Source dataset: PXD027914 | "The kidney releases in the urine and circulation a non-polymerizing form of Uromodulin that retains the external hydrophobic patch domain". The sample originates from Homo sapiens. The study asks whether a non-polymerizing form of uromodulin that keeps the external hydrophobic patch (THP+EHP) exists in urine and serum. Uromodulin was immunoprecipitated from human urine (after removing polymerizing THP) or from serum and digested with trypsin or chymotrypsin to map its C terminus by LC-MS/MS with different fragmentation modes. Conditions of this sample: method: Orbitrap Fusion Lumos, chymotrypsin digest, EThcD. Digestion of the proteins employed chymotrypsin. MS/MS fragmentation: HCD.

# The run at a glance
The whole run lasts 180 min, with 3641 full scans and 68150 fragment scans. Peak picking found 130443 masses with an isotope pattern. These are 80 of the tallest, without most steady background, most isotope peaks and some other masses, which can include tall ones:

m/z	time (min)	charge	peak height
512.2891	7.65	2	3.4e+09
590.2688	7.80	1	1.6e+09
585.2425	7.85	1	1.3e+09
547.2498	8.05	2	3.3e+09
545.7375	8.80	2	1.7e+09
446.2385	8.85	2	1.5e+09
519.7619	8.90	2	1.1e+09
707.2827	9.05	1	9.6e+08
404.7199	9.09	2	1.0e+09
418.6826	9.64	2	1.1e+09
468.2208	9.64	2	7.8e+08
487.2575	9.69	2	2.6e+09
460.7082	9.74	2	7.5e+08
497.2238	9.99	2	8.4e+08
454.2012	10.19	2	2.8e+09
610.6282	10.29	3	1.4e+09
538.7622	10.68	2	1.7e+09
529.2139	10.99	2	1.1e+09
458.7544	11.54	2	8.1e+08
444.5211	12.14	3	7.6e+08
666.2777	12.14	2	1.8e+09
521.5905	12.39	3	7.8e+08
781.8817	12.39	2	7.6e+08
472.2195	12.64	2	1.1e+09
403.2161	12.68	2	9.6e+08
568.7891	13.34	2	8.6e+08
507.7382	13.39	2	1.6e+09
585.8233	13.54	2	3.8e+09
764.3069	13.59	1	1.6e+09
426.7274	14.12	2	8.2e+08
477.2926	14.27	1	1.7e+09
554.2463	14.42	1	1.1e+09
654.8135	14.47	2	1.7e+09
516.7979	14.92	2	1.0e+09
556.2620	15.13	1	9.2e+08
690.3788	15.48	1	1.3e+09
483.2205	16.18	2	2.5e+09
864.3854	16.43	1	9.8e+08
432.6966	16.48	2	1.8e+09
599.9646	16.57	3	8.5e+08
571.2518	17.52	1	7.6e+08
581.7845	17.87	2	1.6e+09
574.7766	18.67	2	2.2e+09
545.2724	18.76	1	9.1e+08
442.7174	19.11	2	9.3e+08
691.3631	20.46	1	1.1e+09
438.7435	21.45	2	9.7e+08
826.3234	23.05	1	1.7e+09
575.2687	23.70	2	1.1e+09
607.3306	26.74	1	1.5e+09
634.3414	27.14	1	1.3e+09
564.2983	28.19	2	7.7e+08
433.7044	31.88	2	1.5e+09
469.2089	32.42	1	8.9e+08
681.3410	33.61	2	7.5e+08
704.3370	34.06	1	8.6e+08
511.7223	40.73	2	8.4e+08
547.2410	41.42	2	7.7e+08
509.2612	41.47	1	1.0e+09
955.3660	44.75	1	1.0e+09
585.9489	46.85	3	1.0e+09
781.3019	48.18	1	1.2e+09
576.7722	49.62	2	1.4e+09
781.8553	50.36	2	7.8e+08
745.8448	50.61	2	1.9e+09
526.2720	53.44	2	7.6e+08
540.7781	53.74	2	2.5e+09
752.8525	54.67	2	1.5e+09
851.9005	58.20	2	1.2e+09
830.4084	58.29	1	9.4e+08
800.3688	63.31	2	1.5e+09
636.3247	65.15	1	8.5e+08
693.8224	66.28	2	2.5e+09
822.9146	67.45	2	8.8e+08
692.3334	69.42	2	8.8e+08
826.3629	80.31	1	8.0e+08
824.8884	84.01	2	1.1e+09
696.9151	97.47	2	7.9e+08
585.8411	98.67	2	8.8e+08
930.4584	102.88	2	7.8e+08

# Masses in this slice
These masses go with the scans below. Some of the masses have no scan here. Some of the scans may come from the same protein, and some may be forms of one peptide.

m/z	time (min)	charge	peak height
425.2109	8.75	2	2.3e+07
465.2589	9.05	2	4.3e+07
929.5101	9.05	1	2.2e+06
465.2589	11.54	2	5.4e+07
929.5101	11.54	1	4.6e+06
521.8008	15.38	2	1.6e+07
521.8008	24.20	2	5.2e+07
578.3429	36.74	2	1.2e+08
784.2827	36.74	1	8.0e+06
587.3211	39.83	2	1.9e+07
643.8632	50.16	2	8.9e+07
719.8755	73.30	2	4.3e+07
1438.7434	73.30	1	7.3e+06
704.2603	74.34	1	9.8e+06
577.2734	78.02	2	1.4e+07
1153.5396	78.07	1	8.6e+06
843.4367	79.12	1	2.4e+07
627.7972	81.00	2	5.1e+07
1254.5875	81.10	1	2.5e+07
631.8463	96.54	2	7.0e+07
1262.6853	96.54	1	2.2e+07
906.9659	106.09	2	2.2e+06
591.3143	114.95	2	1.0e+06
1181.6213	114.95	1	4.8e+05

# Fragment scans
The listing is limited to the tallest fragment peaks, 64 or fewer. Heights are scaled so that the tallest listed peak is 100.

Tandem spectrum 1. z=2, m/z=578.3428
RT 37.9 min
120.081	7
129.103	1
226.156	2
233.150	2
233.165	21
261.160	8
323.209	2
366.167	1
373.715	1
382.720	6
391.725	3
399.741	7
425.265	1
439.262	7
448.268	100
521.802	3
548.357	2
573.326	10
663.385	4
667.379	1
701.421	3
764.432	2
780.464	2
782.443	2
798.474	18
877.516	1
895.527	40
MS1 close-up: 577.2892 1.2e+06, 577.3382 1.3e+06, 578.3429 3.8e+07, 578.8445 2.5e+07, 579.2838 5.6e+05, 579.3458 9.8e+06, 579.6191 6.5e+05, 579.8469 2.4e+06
ID: LFPPKPKDTL (50%) / IFPPKPKDTL (50%)
Source protein: Immunoglobulin gamma-1 heavy chain (P0DOX5) (or a close relative)
What each peak is, assuming the first:
120.081	Imm-F
226.156	int(PK)
233.150	y2
233.165	a2
261.160	b2
323.209	int(PPK)
399.741	y7++
439.262	y8-H2O++
448.268	y8++
521.802	y9++
548.357	int(PPKPK)
573.326	y5
663.385	b6-NH3
667.379	int(PKPKDT)
701.421	y6
780.464	y7-H2O
798.474	y7
877.516	y8-H2O
895.527	y8

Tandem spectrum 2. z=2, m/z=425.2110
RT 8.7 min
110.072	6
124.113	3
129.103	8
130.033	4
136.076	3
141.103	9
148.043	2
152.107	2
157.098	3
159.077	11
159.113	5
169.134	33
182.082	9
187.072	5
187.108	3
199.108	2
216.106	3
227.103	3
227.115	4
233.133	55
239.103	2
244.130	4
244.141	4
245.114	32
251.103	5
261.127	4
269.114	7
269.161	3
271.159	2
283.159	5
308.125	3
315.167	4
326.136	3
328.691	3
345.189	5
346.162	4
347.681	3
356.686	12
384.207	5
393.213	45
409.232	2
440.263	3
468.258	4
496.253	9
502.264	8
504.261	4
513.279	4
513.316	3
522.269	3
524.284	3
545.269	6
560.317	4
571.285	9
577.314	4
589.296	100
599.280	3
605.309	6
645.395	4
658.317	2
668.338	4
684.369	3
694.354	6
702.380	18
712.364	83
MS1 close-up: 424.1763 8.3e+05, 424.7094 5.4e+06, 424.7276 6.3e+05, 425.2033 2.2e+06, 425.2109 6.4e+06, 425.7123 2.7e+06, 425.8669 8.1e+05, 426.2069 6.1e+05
ID: M[Oxidation]ISRTPE (99%)
Source protein: Immunoglobulin gamma-1 heavy chain (P0DOX5) (or a close relative)
What each peak is:
227.103	y2-H2O
233.133	a2
245.114	y2
261.127	b2
345.189	int(SRT)
346.162	y3
393.213	precursor-CH4SO++
440.263	b4-CH4SO
502.264	y4
504.261	b4
571.285	y5-H2O
577.314	a5
589.296	y5
605.309	b5
684.369	y6-H2O
702.380	y6

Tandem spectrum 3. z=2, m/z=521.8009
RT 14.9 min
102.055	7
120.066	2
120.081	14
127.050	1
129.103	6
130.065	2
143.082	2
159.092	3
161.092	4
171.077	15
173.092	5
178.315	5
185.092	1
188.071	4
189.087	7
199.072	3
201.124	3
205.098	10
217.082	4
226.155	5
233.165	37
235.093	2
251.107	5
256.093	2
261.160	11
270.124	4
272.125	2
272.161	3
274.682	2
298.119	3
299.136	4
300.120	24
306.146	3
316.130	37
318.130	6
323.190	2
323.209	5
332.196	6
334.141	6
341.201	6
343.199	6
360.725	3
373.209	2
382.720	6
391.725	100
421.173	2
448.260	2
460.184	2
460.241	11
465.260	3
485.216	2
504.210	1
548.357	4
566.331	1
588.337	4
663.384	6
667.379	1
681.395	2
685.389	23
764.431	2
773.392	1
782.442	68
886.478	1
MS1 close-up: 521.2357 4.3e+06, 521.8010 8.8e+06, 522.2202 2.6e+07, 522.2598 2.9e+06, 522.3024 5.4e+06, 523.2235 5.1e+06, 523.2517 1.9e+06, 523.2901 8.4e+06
ID: LFPPKPKDT (50%) / IFPPKPKDT (50%)
Source protein: Immunoglobulin gamma-1 heavy chain (P0DOX5) (or a close relative)
What each peak is, assuming the first:
102.055	y1-H2O
120.066	y1
120.081	Imm-F
217.082	y2-H2O
226.155	int(PK)
233.165	a2
235.093	y2
261.160	b2
323.209	int(PPK)
332.196	b6-NH3++
343.199	y6++
382.720	y7-H2O++
391.725	y7++
460.241	y4
465.260	y8++
548.357	int(PPKPK)
566.331	b5-NH3
588.337	y5
663.384	b6-NH3
667.379	y6-H2O
685.389	y6
764.431	y7-H2O
782.442	y7

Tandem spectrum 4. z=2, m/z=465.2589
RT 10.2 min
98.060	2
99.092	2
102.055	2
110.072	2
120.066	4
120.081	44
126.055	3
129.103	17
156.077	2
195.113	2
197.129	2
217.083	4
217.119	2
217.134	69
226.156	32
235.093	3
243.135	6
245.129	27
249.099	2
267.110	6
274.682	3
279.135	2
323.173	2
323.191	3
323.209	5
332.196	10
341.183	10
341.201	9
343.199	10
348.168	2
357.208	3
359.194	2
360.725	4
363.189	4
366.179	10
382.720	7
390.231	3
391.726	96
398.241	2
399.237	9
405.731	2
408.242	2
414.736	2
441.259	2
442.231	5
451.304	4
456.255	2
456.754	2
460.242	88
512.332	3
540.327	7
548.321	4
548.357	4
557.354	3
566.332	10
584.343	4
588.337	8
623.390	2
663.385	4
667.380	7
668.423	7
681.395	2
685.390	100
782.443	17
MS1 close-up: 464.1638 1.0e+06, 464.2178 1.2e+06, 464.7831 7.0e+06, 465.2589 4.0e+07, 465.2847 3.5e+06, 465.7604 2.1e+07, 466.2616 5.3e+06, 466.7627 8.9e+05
ID: FPPKPKDT (99%)
Source protein: Immunoglobulin gamma-1 heavy chain (P0DOX5) (or a close relative)
What each peak is:
102.055	y1-H2O
120.066	y1
120.081	Imm-F
195.113	int(PP)
217.083	y2-H2O
217.134	a2
226.156	int(PK)
235.093	y2
245.129	b2
323.209	int(PPK)
341.183	int(PKD)
343.199	y6++
363.189	y3
382.720	y7-H2O++
391.726	y7++
405.731	b7++
442.231	y4-H2O
451.304	int(PKPK)
456.255	precursor-H2O++
456.754	precursor-H2O++ 13C
460.242	y4
548.357	int(PPKPK)
566.332	int(PKPKD)
588.337	y5
663.385	int(PPKPKD)
667.380	y6-H2O
685.390	y6
782.443	y7

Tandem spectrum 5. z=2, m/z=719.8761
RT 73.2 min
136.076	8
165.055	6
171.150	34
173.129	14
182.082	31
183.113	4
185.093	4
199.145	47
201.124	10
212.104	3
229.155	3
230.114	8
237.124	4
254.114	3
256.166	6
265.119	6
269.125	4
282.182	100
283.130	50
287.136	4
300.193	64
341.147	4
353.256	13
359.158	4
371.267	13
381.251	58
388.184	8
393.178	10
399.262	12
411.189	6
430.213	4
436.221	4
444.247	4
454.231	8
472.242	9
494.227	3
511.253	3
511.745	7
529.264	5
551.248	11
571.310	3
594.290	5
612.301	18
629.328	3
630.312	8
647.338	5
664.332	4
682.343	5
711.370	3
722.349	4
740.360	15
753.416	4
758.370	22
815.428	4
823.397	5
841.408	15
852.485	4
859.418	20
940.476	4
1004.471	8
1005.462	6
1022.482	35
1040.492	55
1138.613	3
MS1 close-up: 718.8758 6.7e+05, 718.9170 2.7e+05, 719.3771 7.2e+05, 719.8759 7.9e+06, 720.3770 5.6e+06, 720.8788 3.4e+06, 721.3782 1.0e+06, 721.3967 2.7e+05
ID: VVTVPSSSLGTQTY (99%)
Source protein: Immunoglobulin gamma-1 heavy chain (P0DOX5) (or a close relative)
What each peak is:
136.076	Imm-Y
171.150	a2
173.129	int(VT-CO)
182.082	y1
183.113	int(VT-H2O)
185.093	int(PS)
199.145	b2
201.124	int(VT)
212.104	int(TQ-H2O)
230.114	int(TQ)
265.119	y2-H2O
269.125	int(GTQ-H2O)
282.182	b3-H2O
283.130	y2
287.136	int(GTQ)
300.193	b3
359.158	int(PSSS)
371.267	a4
381.251	b4-H2O
388.184	int(GTQT)
393.178	y3-H2O
399.262	b4
411.189	y3
472.242	int(PSSSL)
494.227	y4-H2O
529.264	int(PSSSLG)
551.248	y5-H2O
664.332	y6-H2O
682.343	y6
711.370	precursor-NH3++
852.485	b9-H2O
1022.482	y10-H2O
1040.492	y10
1138.613	b12-H2O

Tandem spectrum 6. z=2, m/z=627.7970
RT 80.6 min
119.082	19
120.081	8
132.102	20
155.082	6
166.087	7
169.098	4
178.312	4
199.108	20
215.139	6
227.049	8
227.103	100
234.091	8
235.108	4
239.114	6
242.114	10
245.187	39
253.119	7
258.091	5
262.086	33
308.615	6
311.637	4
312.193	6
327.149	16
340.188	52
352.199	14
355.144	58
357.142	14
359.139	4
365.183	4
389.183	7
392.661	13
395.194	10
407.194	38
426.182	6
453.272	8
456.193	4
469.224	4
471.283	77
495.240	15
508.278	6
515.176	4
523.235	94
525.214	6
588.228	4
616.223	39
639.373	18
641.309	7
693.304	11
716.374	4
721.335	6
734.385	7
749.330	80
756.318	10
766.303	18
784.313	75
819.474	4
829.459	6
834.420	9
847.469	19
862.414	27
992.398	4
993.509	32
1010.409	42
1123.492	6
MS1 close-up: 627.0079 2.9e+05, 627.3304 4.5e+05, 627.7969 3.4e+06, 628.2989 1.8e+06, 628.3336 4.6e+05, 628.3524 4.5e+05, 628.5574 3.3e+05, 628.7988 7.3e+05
ID: TC[Carbamidomethyl]PPC[Carbamidomethyl]PAPELL (99%)
Source protein: Immunoglobulin gamma-1 heavy chain (P0DOX5) (or a close relative)
What each peak is:
132.102	y1
234.091	a2
245.187	y2
262.086	b2
340.188	int(PEL)
355.144	int(C[Carbamidomethyl]PP)
359.139	b3
395.194	int(PAPE)
426.182	int(PC[Carbamidomethyl]PA)
453.272	y4-H2O
456.193	b4
471.283	y4
508.278	int(PAPEL)
515.176	int(C[Carbamidomethyl]PPC[Carbamidomethyl])
523.235	int(PPC[Carbamidomethyl]PA)
588.228	a5
616.223	b5
639.373	y6
756.318	a7
766.303	b7-H2O
784.313	b7
992.398	b9-H2O
993.509	y9
1010.409	b9
1123.492	b10

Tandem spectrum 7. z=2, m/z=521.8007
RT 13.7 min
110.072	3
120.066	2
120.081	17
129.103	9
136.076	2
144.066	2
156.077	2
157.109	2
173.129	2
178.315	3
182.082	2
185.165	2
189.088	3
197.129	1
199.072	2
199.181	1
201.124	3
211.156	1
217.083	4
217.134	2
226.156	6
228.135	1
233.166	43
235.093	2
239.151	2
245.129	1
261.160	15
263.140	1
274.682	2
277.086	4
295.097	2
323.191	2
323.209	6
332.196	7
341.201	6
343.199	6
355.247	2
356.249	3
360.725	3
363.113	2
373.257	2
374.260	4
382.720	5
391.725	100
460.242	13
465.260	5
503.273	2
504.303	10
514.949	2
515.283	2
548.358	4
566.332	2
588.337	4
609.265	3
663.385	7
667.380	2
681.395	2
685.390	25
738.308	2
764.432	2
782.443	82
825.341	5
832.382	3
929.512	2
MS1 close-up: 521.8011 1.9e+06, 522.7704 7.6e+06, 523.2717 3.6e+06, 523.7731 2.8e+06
ID: LFPPKPKDT (50%) / IFPPKPKDT (50%)
Source protein: Immunoglobulin gamma-1 heavy chain (P0DOX5) (or a close relative)
What each peak is, assuming the first:
120.066	y1
120.081	Imm-F
217.083	y2-H2O
217.134	int(FP-CO)
226.156	int(PK)
233.166	a2
235.093	y2
245.129	int(FP)
261.160	b2
323.209	int(PPK)
332.196	b6-NH3++
343.199	y6++
382.720	y7-H2O++
391.725	y7++
460.242	y4
465.260	y8++
548.358	int(PPKPK)
566.332	b5-NH3
588.337	y5
663.385	b6-NH3
667.380	y6-H2O
685.390	y6
764.432	y7-H2O
782.443	y7
929.512	y8

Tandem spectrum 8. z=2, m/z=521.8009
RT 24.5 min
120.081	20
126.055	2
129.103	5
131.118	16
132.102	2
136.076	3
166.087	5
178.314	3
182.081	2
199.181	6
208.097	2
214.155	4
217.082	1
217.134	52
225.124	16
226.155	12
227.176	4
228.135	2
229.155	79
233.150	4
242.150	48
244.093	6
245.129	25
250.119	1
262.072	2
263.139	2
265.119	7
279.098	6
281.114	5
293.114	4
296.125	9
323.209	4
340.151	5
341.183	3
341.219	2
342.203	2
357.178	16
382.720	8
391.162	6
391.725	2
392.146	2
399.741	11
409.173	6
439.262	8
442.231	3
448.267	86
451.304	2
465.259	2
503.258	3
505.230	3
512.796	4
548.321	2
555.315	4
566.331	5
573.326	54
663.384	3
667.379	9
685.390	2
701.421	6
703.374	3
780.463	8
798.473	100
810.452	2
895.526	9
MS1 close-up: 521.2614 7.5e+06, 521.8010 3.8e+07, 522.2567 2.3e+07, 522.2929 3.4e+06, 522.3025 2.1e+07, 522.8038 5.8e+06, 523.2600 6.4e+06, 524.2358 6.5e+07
Compared with scan 4, this peptide measures about 113.08 Da heavier. Recurring here: that scan's b2. Shifted by that mass, divided by the ion's charge: scan 4's y1 to 233.150 (y2 here), y4 to 573.326 (y5 here), y5 to 701.421 (y6 here), y6 to 798.473 (y7 here), y6++ to 399.741 (y7++ here).
ID: FPPKPKDTL (99%)
Source protein: Immunoglobulin gamma-1 heavy chain (P0DOX5) (or a close relative)
What each peak is:
120.081	Imm-F
132.102	y1
217.082	int(DT)
217.134	a2
226.155	int(PK)
233.150	y2
245.129	b2
323.209	int(PPK)
341.183	int(PKD)
399.741	y7++
439.262	y8-H2O++
442.231	int(PKDT)
448.267	y8++
451.304	int(PKPK)
512.796	precursor-H2O++
555.315	y5-H2O
566.331	int(PKPKD)
573.326	y5
663.384	int(PPKPKD)
667.379	int(PKPKDT)
701.421	y6
780.463	y7-H2O
798.473	y7
810.452	b7
895.526	y8

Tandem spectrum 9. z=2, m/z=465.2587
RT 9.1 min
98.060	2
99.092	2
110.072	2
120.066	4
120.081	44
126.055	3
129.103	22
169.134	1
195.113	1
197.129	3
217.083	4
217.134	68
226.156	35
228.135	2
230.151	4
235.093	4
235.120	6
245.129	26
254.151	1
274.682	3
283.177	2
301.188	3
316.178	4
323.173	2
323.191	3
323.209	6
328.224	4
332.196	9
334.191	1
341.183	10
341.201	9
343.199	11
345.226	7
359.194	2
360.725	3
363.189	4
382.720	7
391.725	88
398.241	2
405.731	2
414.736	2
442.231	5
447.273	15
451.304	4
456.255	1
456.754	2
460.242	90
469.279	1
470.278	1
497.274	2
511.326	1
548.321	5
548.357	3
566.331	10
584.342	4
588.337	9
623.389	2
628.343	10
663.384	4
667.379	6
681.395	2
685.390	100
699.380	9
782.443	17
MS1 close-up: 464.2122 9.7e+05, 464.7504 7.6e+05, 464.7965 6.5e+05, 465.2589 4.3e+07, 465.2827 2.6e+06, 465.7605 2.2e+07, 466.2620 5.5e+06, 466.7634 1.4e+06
Same precursor as scan 4. The peaks in common include that scan's y2, y3, y4, y5, y6, y6++, y7 and y7++.
ID: FPPKPKDT (99%)
Source protein: Immunoglobulin gamma-1 heavy chain (P0DOX5) (or a close relative)
What each peak is:
120.066	y1
120.081	Imm-F
195.113	int(PP)
217.083	y2-H2O
217.134	a2
226.156	int(PK)
235.093	y2
245.129	b2
323.209	int(PPK)
334.191	y6-H2O++
341.183	int(PKD)
343.199	y6++
363.189	y3
382.720	y7-H2O++
391.725	y7++
405.731	b7++
442.231	y4-H2O
451.304	int(PKPK)
456.255	precursor-H2O++
456.754	precursor-H2O++ 13C
460.242	y4
469.279	int(KPKD)
470.278	b4
548.357	int(PPKPK)
566.331	int(PKPKD)
588.337	y5
663.384	int(PPKPKD)
667.379	y6-H2O
685.390	y6
782.443	y7

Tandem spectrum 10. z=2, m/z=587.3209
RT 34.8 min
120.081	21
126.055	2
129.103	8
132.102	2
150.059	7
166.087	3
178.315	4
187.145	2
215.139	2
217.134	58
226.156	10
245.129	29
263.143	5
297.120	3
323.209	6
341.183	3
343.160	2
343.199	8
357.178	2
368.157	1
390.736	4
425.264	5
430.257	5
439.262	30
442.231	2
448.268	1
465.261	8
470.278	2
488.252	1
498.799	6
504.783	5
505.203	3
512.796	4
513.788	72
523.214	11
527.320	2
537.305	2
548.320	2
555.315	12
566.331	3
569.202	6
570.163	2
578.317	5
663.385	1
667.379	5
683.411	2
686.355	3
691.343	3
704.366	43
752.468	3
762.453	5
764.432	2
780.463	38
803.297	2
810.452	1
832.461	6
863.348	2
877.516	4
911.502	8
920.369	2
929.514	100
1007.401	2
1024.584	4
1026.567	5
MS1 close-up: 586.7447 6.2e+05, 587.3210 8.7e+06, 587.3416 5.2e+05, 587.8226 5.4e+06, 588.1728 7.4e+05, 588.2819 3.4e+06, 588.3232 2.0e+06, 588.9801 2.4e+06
Compared with scan 8, this peptide measures about 131.04 Da heavier. The peaks in common include scan 8's b2 and b7. Shifted by that mass, divided by the ion's charge: scan 8's y1 to 263.143 (y2 here), y5 to 704.366 (y6 here), y6 to 832.461 (y7 here), y7 to 929.514 (y8 here), y7++ to 465.261 (y8++ here).
ID: FPPKPKDTLM (99%)
Source protein: Immunoglobulin gamma-1 heavy chain (P0DOX5) (or a close relative)
What each peak is:
120.081	Imm-F
150.059	y1
187.145	int(TL-CO)
215.139	int(TL)
217.134	a2
226.156	int(PK)
245.129	b2
263.143	y2
323.209	int(PPK)
341.183	int(PKD)
442.231	int(PKDT)
465.261	y8++
470.278	b4
504.783	y9-H2O++
512.796	b9++
513.788	y9++
555.315	int(PKDTL)
566.331	int(PKPKD)
578.317	precursor-H2O++
663.385	int(PPKPKD)
667.379	int(PKPKDT)
686.355	y6-H2O
704.366	y6
810.452	b7
832.461	y7
911.502	b8
929.514	y8
1024.584	b9
1026.567	y9

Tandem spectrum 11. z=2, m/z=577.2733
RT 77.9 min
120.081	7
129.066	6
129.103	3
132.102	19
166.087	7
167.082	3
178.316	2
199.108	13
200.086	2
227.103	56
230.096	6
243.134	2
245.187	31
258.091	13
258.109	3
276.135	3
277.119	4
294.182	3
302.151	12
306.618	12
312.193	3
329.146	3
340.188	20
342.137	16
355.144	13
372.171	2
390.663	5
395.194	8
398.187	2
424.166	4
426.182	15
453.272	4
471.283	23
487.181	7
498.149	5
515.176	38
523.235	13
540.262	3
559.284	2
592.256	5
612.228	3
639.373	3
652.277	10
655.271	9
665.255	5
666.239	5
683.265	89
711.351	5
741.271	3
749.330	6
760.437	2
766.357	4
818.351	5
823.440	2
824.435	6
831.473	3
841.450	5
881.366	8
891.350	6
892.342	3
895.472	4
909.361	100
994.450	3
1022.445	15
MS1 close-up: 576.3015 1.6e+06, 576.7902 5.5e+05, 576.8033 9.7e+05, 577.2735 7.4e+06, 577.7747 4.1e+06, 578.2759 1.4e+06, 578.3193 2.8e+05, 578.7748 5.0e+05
Relative to scan 6, this peptide measures about 101.05 Da lighter. Recurring here: that scan's y1, y2, y4 and y6. Moved by the same mass: scan 6's b3 to 258.091 (b2 here), b4 to 355.144 (b3 here), b5 to 515.176 (b4 here), b7 to 683.265 (b6 here), b9 to 909.361 (b8 here).
ID: C[Carbamidomethyl]PPC[Carbamidomethyl]PAPELL (98%)
Source protein: Immunoglobulin gamma-1 heavy chain (P0DOX5) (or a close relative)
What each peak is:
132.102	y1
199.108	int(PE-CO)
227.103	int(PE)
230.096	a2
243.134	int(EL)
245.187	y2
258.091	b2
340.188	int(PEL)
355.144	b3
395.194	int(PAPE)
426.182	int(PC[Carbamidomethyl]PA)
453.272	y4-H2O
471.283	y4
487.181	a4
515.176	b4
523.235	int(PPC[Carbamidomethyl]PA)
612.228	b5
639.373	y6
652.277	int(PC[Carbamidomethyl]PAPE)
655.271	a6
665.255	b6-H2O
683.265	b6
881.366	a8
891.350	b8-H2O
909.361	b8
994.450	a9
1022.445	b9

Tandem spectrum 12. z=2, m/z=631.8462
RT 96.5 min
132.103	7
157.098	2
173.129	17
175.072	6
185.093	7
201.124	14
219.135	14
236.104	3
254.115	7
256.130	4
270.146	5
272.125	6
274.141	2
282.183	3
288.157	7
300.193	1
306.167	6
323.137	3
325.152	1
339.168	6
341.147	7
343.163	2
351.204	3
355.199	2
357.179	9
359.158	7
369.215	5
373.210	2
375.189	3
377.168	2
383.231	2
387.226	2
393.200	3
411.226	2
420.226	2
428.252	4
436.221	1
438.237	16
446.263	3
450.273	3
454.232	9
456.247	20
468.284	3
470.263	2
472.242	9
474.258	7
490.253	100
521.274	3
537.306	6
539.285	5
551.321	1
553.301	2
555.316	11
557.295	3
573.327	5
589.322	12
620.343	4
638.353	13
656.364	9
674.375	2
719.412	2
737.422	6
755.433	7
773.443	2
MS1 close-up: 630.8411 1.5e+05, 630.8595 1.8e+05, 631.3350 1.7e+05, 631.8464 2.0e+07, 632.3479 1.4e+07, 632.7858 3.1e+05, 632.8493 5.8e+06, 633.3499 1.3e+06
ID: SLSSVVTVPSSSL (99%)
Source protein: Immunoglobulin gamma-1 heavy chain (P0DOX5) (or a close relative)
What each peak is:
132.103	y1
157.098	int(PS-CO)
173.129	a2
175.072	int(SS)
185.093	int(PS)
201.124	b2
219.135	y2
254.115	int(PSS-H2O)
256.130	int(SSV-H2O)
270.146	b3-H2O
272.125	int(PSS)
274.141	int(SSV)
282.183	int(VVT-H2O)
288.157	b3
300.193	int(VVT)
306.167	y3
357.179	b4-H2O
359.158	int(PSSS)
373.210	int(SSVV)
375.189	b4
387.226	int(LSSV)
393.200	y4
446.263	a5
456.247	b5-H2O
472.242	y5-H2O
474.258	b5
490.253	y5
555.316	b6-H2O
573.327	b6
589.322	y6
656.364	b7-H2O
674.375	b7
755.433	b8-H2O
773.443	b8

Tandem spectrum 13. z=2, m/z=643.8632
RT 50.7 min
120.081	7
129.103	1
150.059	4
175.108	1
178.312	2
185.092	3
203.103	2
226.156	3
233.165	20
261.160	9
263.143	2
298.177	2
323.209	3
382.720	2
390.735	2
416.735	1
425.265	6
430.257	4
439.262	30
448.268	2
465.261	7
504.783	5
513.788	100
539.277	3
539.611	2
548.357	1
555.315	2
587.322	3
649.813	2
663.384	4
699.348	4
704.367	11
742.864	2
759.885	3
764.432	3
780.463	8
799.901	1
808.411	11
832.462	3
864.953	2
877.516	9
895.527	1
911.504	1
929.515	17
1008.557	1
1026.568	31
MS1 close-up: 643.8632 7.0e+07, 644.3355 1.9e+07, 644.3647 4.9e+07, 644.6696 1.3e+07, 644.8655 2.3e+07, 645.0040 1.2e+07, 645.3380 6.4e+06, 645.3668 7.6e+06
ID: IFPPKPKDTLM (50%) / LFPPKPKDTLM (50%)
Source protein: Immunoglobulin gamma-1 heavy chain (P0DOX5) (or a close relative)
What each peak is, assuming the first:
120.081	Imm-F
150.059	y1
226.156	int(PK)
233.165	a2
261.160	b2
263.143	y2
323.209	int(PPK)
416.735	y7++
465.261	y8++
504.783	y9-H2O++
513.788	y9++
548.357	int(PPKPK)
555.315	int(PKDTL)
587.322	y10++
663.384	b6-NH3
704.367	y6
832.462	y7
911.504	y8-H2O
929.515	y8
1008.557	y9-H2O
1026.568	y9

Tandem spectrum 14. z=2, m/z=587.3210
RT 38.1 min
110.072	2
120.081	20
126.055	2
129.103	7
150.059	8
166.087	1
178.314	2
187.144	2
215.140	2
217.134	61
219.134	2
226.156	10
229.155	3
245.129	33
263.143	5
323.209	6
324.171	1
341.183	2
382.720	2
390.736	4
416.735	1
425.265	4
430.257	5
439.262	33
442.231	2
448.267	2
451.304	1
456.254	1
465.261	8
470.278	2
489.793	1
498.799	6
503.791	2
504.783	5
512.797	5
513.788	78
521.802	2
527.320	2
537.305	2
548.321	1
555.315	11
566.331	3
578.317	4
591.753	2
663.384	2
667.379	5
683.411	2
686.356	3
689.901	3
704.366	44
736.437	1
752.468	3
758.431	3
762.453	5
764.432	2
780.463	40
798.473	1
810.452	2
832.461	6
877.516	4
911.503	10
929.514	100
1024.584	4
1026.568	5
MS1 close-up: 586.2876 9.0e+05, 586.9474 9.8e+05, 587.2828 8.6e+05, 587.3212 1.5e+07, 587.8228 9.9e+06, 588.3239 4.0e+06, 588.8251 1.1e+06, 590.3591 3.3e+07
The same precursor as scan 10, but 3 min later. Recurring here: scan 10's y1, y2, y6, y7, y8, y8++, y9 and y9++.
ID: FPPKPKDTLM (99%)
Source protein: Immunoglobulin gamma-1 heavy chain (P0DOX5) (or a close relative)
What each peak is:
120.081	Imm-F
150.059	y1
187.144	int(TL-CO)
215.140	int(TL)
217.134	a2
226.156	int(PK)
245.129	b2
263.143	y2
323.209	int(PPK)
324.171	b3-H2O
341.183	int(PKD)
416.735	y7++
442.231	int(PKDT)
451.304	int(PKPK)
456.254	b8++
465.261	y8++
470.278	b4
503.791	b9-H2O++
504.783	y9-H2O++
512.797	b9++
513.788	y9++
555.315	int(PKDTL)
566.331	int(PKPKD)
578.317	precursor-H2O++
663.384	int(PPKPKD)
667.379	int(PKPKDT)
686.356	y6-H2O
704.366	y6
810.452	b7
832.461	y7
911.503	b8
929.514	y8
1024.584	b9
1026.568	y9

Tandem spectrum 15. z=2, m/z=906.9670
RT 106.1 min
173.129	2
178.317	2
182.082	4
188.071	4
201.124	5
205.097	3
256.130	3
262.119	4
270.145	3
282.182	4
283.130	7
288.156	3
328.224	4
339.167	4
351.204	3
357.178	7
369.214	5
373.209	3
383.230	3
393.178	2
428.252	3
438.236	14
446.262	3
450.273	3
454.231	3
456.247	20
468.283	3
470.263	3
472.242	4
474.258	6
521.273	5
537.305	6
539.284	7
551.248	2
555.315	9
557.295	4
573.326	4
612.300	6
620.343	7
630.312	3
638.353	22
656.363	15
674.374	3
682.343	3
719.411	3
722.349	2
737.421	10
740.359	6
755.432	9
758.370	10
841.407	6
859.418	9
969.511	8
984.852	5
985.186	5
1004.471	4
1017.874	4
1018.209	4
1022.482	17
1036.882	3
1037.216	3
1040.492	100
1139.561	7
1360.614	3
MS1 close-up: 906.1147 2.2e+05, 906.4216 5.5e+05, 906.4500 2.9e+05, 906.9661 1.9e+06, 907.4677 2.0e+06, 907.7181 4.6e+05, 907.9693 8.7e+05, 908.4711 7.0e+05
Compared with scan 5, the neutral mass is about 374.18 Da heavier. Recurring here: that scan's y1, y2, y6 and y10. Moved by the same mass: scan 5's b2 to 573.326 (b6 here), b3 to 674.374 (b7 here).
ID: SLSSVVTVPSSSLGTQTY (99%)
Source protein: Immunoglobulin gamma-1 heavy chain (P0DOX5) (or a close relative)
What each peak is:
173.129	a2
182.082	y1
201.124	b2
270.145	b3-H2O
283.130	y2
288.156	b3
357.178	b4-H2O
373.209	int(SSVV)
393.178	y3-H2O
446.262	a5
456.247	b5-H2O
472.242	int(PSSSL)
474.258	b5
551.248	y5-H2O
555.315	b6-H2O
573.326	b6
656.363	b7-H2O
674.374	b7
682.343	y6
755.432	b8-H2O
1022.482	y10-H2O
1040.492	y10
1139.561	y11

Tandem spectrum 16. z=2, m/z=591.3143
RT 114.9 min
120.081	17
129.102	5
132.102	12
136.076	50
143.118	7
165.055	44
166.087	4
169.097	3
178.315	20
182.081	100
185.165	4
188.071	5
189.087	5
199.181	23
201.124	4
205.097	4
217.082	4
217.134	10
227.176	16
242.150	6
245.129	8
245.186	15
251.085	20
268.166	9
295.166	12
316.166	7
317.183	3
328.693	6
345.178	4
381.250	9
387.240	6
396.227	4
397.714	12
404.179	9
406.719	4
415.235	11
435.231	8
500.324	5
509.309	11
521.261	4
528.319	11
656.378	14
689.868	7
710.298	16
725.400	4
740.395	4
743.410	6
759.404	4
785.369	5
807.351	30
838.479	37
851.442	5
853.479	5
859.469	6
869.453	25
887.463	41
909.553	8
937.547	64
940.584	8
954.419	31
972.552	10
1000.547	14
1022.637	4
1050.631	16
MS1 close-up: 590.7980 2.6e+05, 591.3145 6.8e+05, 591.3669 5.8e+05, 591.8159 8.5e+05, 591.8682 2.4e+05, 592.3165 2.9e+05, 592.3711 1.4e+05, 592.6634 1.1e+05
ID: FPAVLQSSGLY (98%)
Source protein: Immunoglobulin gamma-1 heavy chain (P0DOX5) (or a close relative)
What each peak is:
120.081	Imm-F
136.076	Imm-Y
182.081	y1
217.134	a2
245.129	b2
268.166	int(PAV)
295.166	y2
316.166	b3
345.178	int(SSGL)
381.250	int(PAVL)
387.240	a4
415.235	b4
500.324	a5
509.309	int(PAVLQ)
528.319	b5
656.378	b6
725.400	b7-H2O
743.410	b7
859.469	a9
869.453	b9-H2O
887.463	b9
972.552	a10
1000.547	b10

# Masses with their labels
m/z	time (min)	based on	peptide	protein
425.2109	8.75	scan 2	M[Oxidation]ISRTPE	Immunoglobulin gamma-1 heavy chain (P0DOX5) (or a close relative)
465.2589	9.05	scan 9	FPPKPKDT	Immunoglobulin gamma-1 heavy chain (P0DOX5) (or a close relative)
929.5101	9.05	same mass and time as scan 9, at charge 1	FPPKPKDT	Immunoglobulin gamma-1 heavy chain (P0DOX5) (or a close relative)
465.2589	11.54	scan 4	FPPKPKDT	Immunoglobulin gamma-1 heavy chain (P0DOX5) (or a close relative)
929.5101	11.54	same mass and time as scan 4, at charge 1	FPPKPKDT	Immunoglobulin gamma-1 heavy chain (P0DOX5) (or a close relative)
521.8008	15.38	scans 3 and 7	LFPPKPKDT (I or L uncertain)	Immunoglobulin gamma-1 heavy chain (P0DOX5) (or a close relative)
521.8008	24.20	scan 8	FPPKPKDTL	Immunoglobulin gamma-1 heavy chain (P0DOX5) (or a close relative)
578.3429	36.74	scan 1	LFPPKPKDTL (I or L uncertain)	Immunoglobulin gamma-1 heavy chain (P0DOX5) (or a close relative)
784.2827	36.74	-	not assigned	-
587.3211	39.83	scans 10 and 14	FPPKPKDTLM	Immunoglobulin gamma-1 heavy chain (P0DOX5) (or a close relative)
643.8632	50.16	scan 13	IFPPKPKDTLM (I or L uncertain)	Immunoglobulin gamma-1 heavy chain (P0DOX5) (or a close relative)
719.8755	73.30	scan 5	VVTVPSSSLGTQTY	Immunoglobulin gamma-1 heavy chain (P0DOX5) (or a close relative)
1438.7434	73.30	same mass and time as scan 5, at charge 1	VVTVPSSSLGTQTY	Immunoglobulin gamma-1 heavy chain (P0DOX5) (or a close relative)
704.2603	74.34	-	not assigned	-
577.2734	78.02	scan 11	C[Carbamidomethyl]PPC[Carbamidomethyl]PAPELL	Immunoglobulin gamma-1 heavy chain (P0DOX5) (or a close relative)
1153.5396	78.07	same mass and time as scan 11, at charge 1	C[Carbamidomethyl]PPC[Carbamidomethyl]PAPELL	Immunoglobulin gamma-1 heavy chain (P0DOX5) (or a close relative)
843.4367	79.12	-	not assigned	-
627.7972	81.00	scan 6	TC[Carbamidomethyl]PPC[Carbamidomethyl]PAPELL	Immunoglobulin gamma-1 heavy chain (P0DOX5) (or a close relative)
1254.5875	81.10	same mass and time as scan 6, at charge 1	TC[Carbamidomethyl]PPC[Carbamidomethyl]PAPELL	Immunoglobulin gamma-1 heavy chain (P0DOX5) (or a close relative)
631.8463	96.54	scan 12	SLSSVVTVPSSSL	Immunoglobulin gamma-1 heavy chain (P0DOX5) (or a close relative)
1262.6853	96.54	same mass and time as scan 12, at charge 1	SLSSVVTVPSSSL	Immunoglobulin gamma-1 heavy chain (P0DOX5) (or a close relative)
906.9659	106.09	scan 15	SLSSVVTVPSSSLGTQTY	Immunoglobulin gamma-1 heavy chain (P0DOX5) (or a close relative)
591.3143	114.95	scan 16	FPAVLQSSGLY	Immunoglobulin gamma-1 heavy chain (P0DOX5) (or a close relative)
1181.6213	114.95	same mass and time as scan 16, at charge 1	FPAVLQSSGLY	Immunoglobulin gamma-1 heavy chain (P0DOX5) (or a close relative)

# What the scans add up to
- Scans 1, 2, 3, 4, 5, 6, 7, 8, 9, 10, 11, 12, 13, 14, 15 and 16: 13 peptides of Immunoglobulin gamma-1 heavy chain (P0DOX5). These scans cover residues 172-200, 227-237 and 244-260 of its 449 residues. Each could also come from a close relative.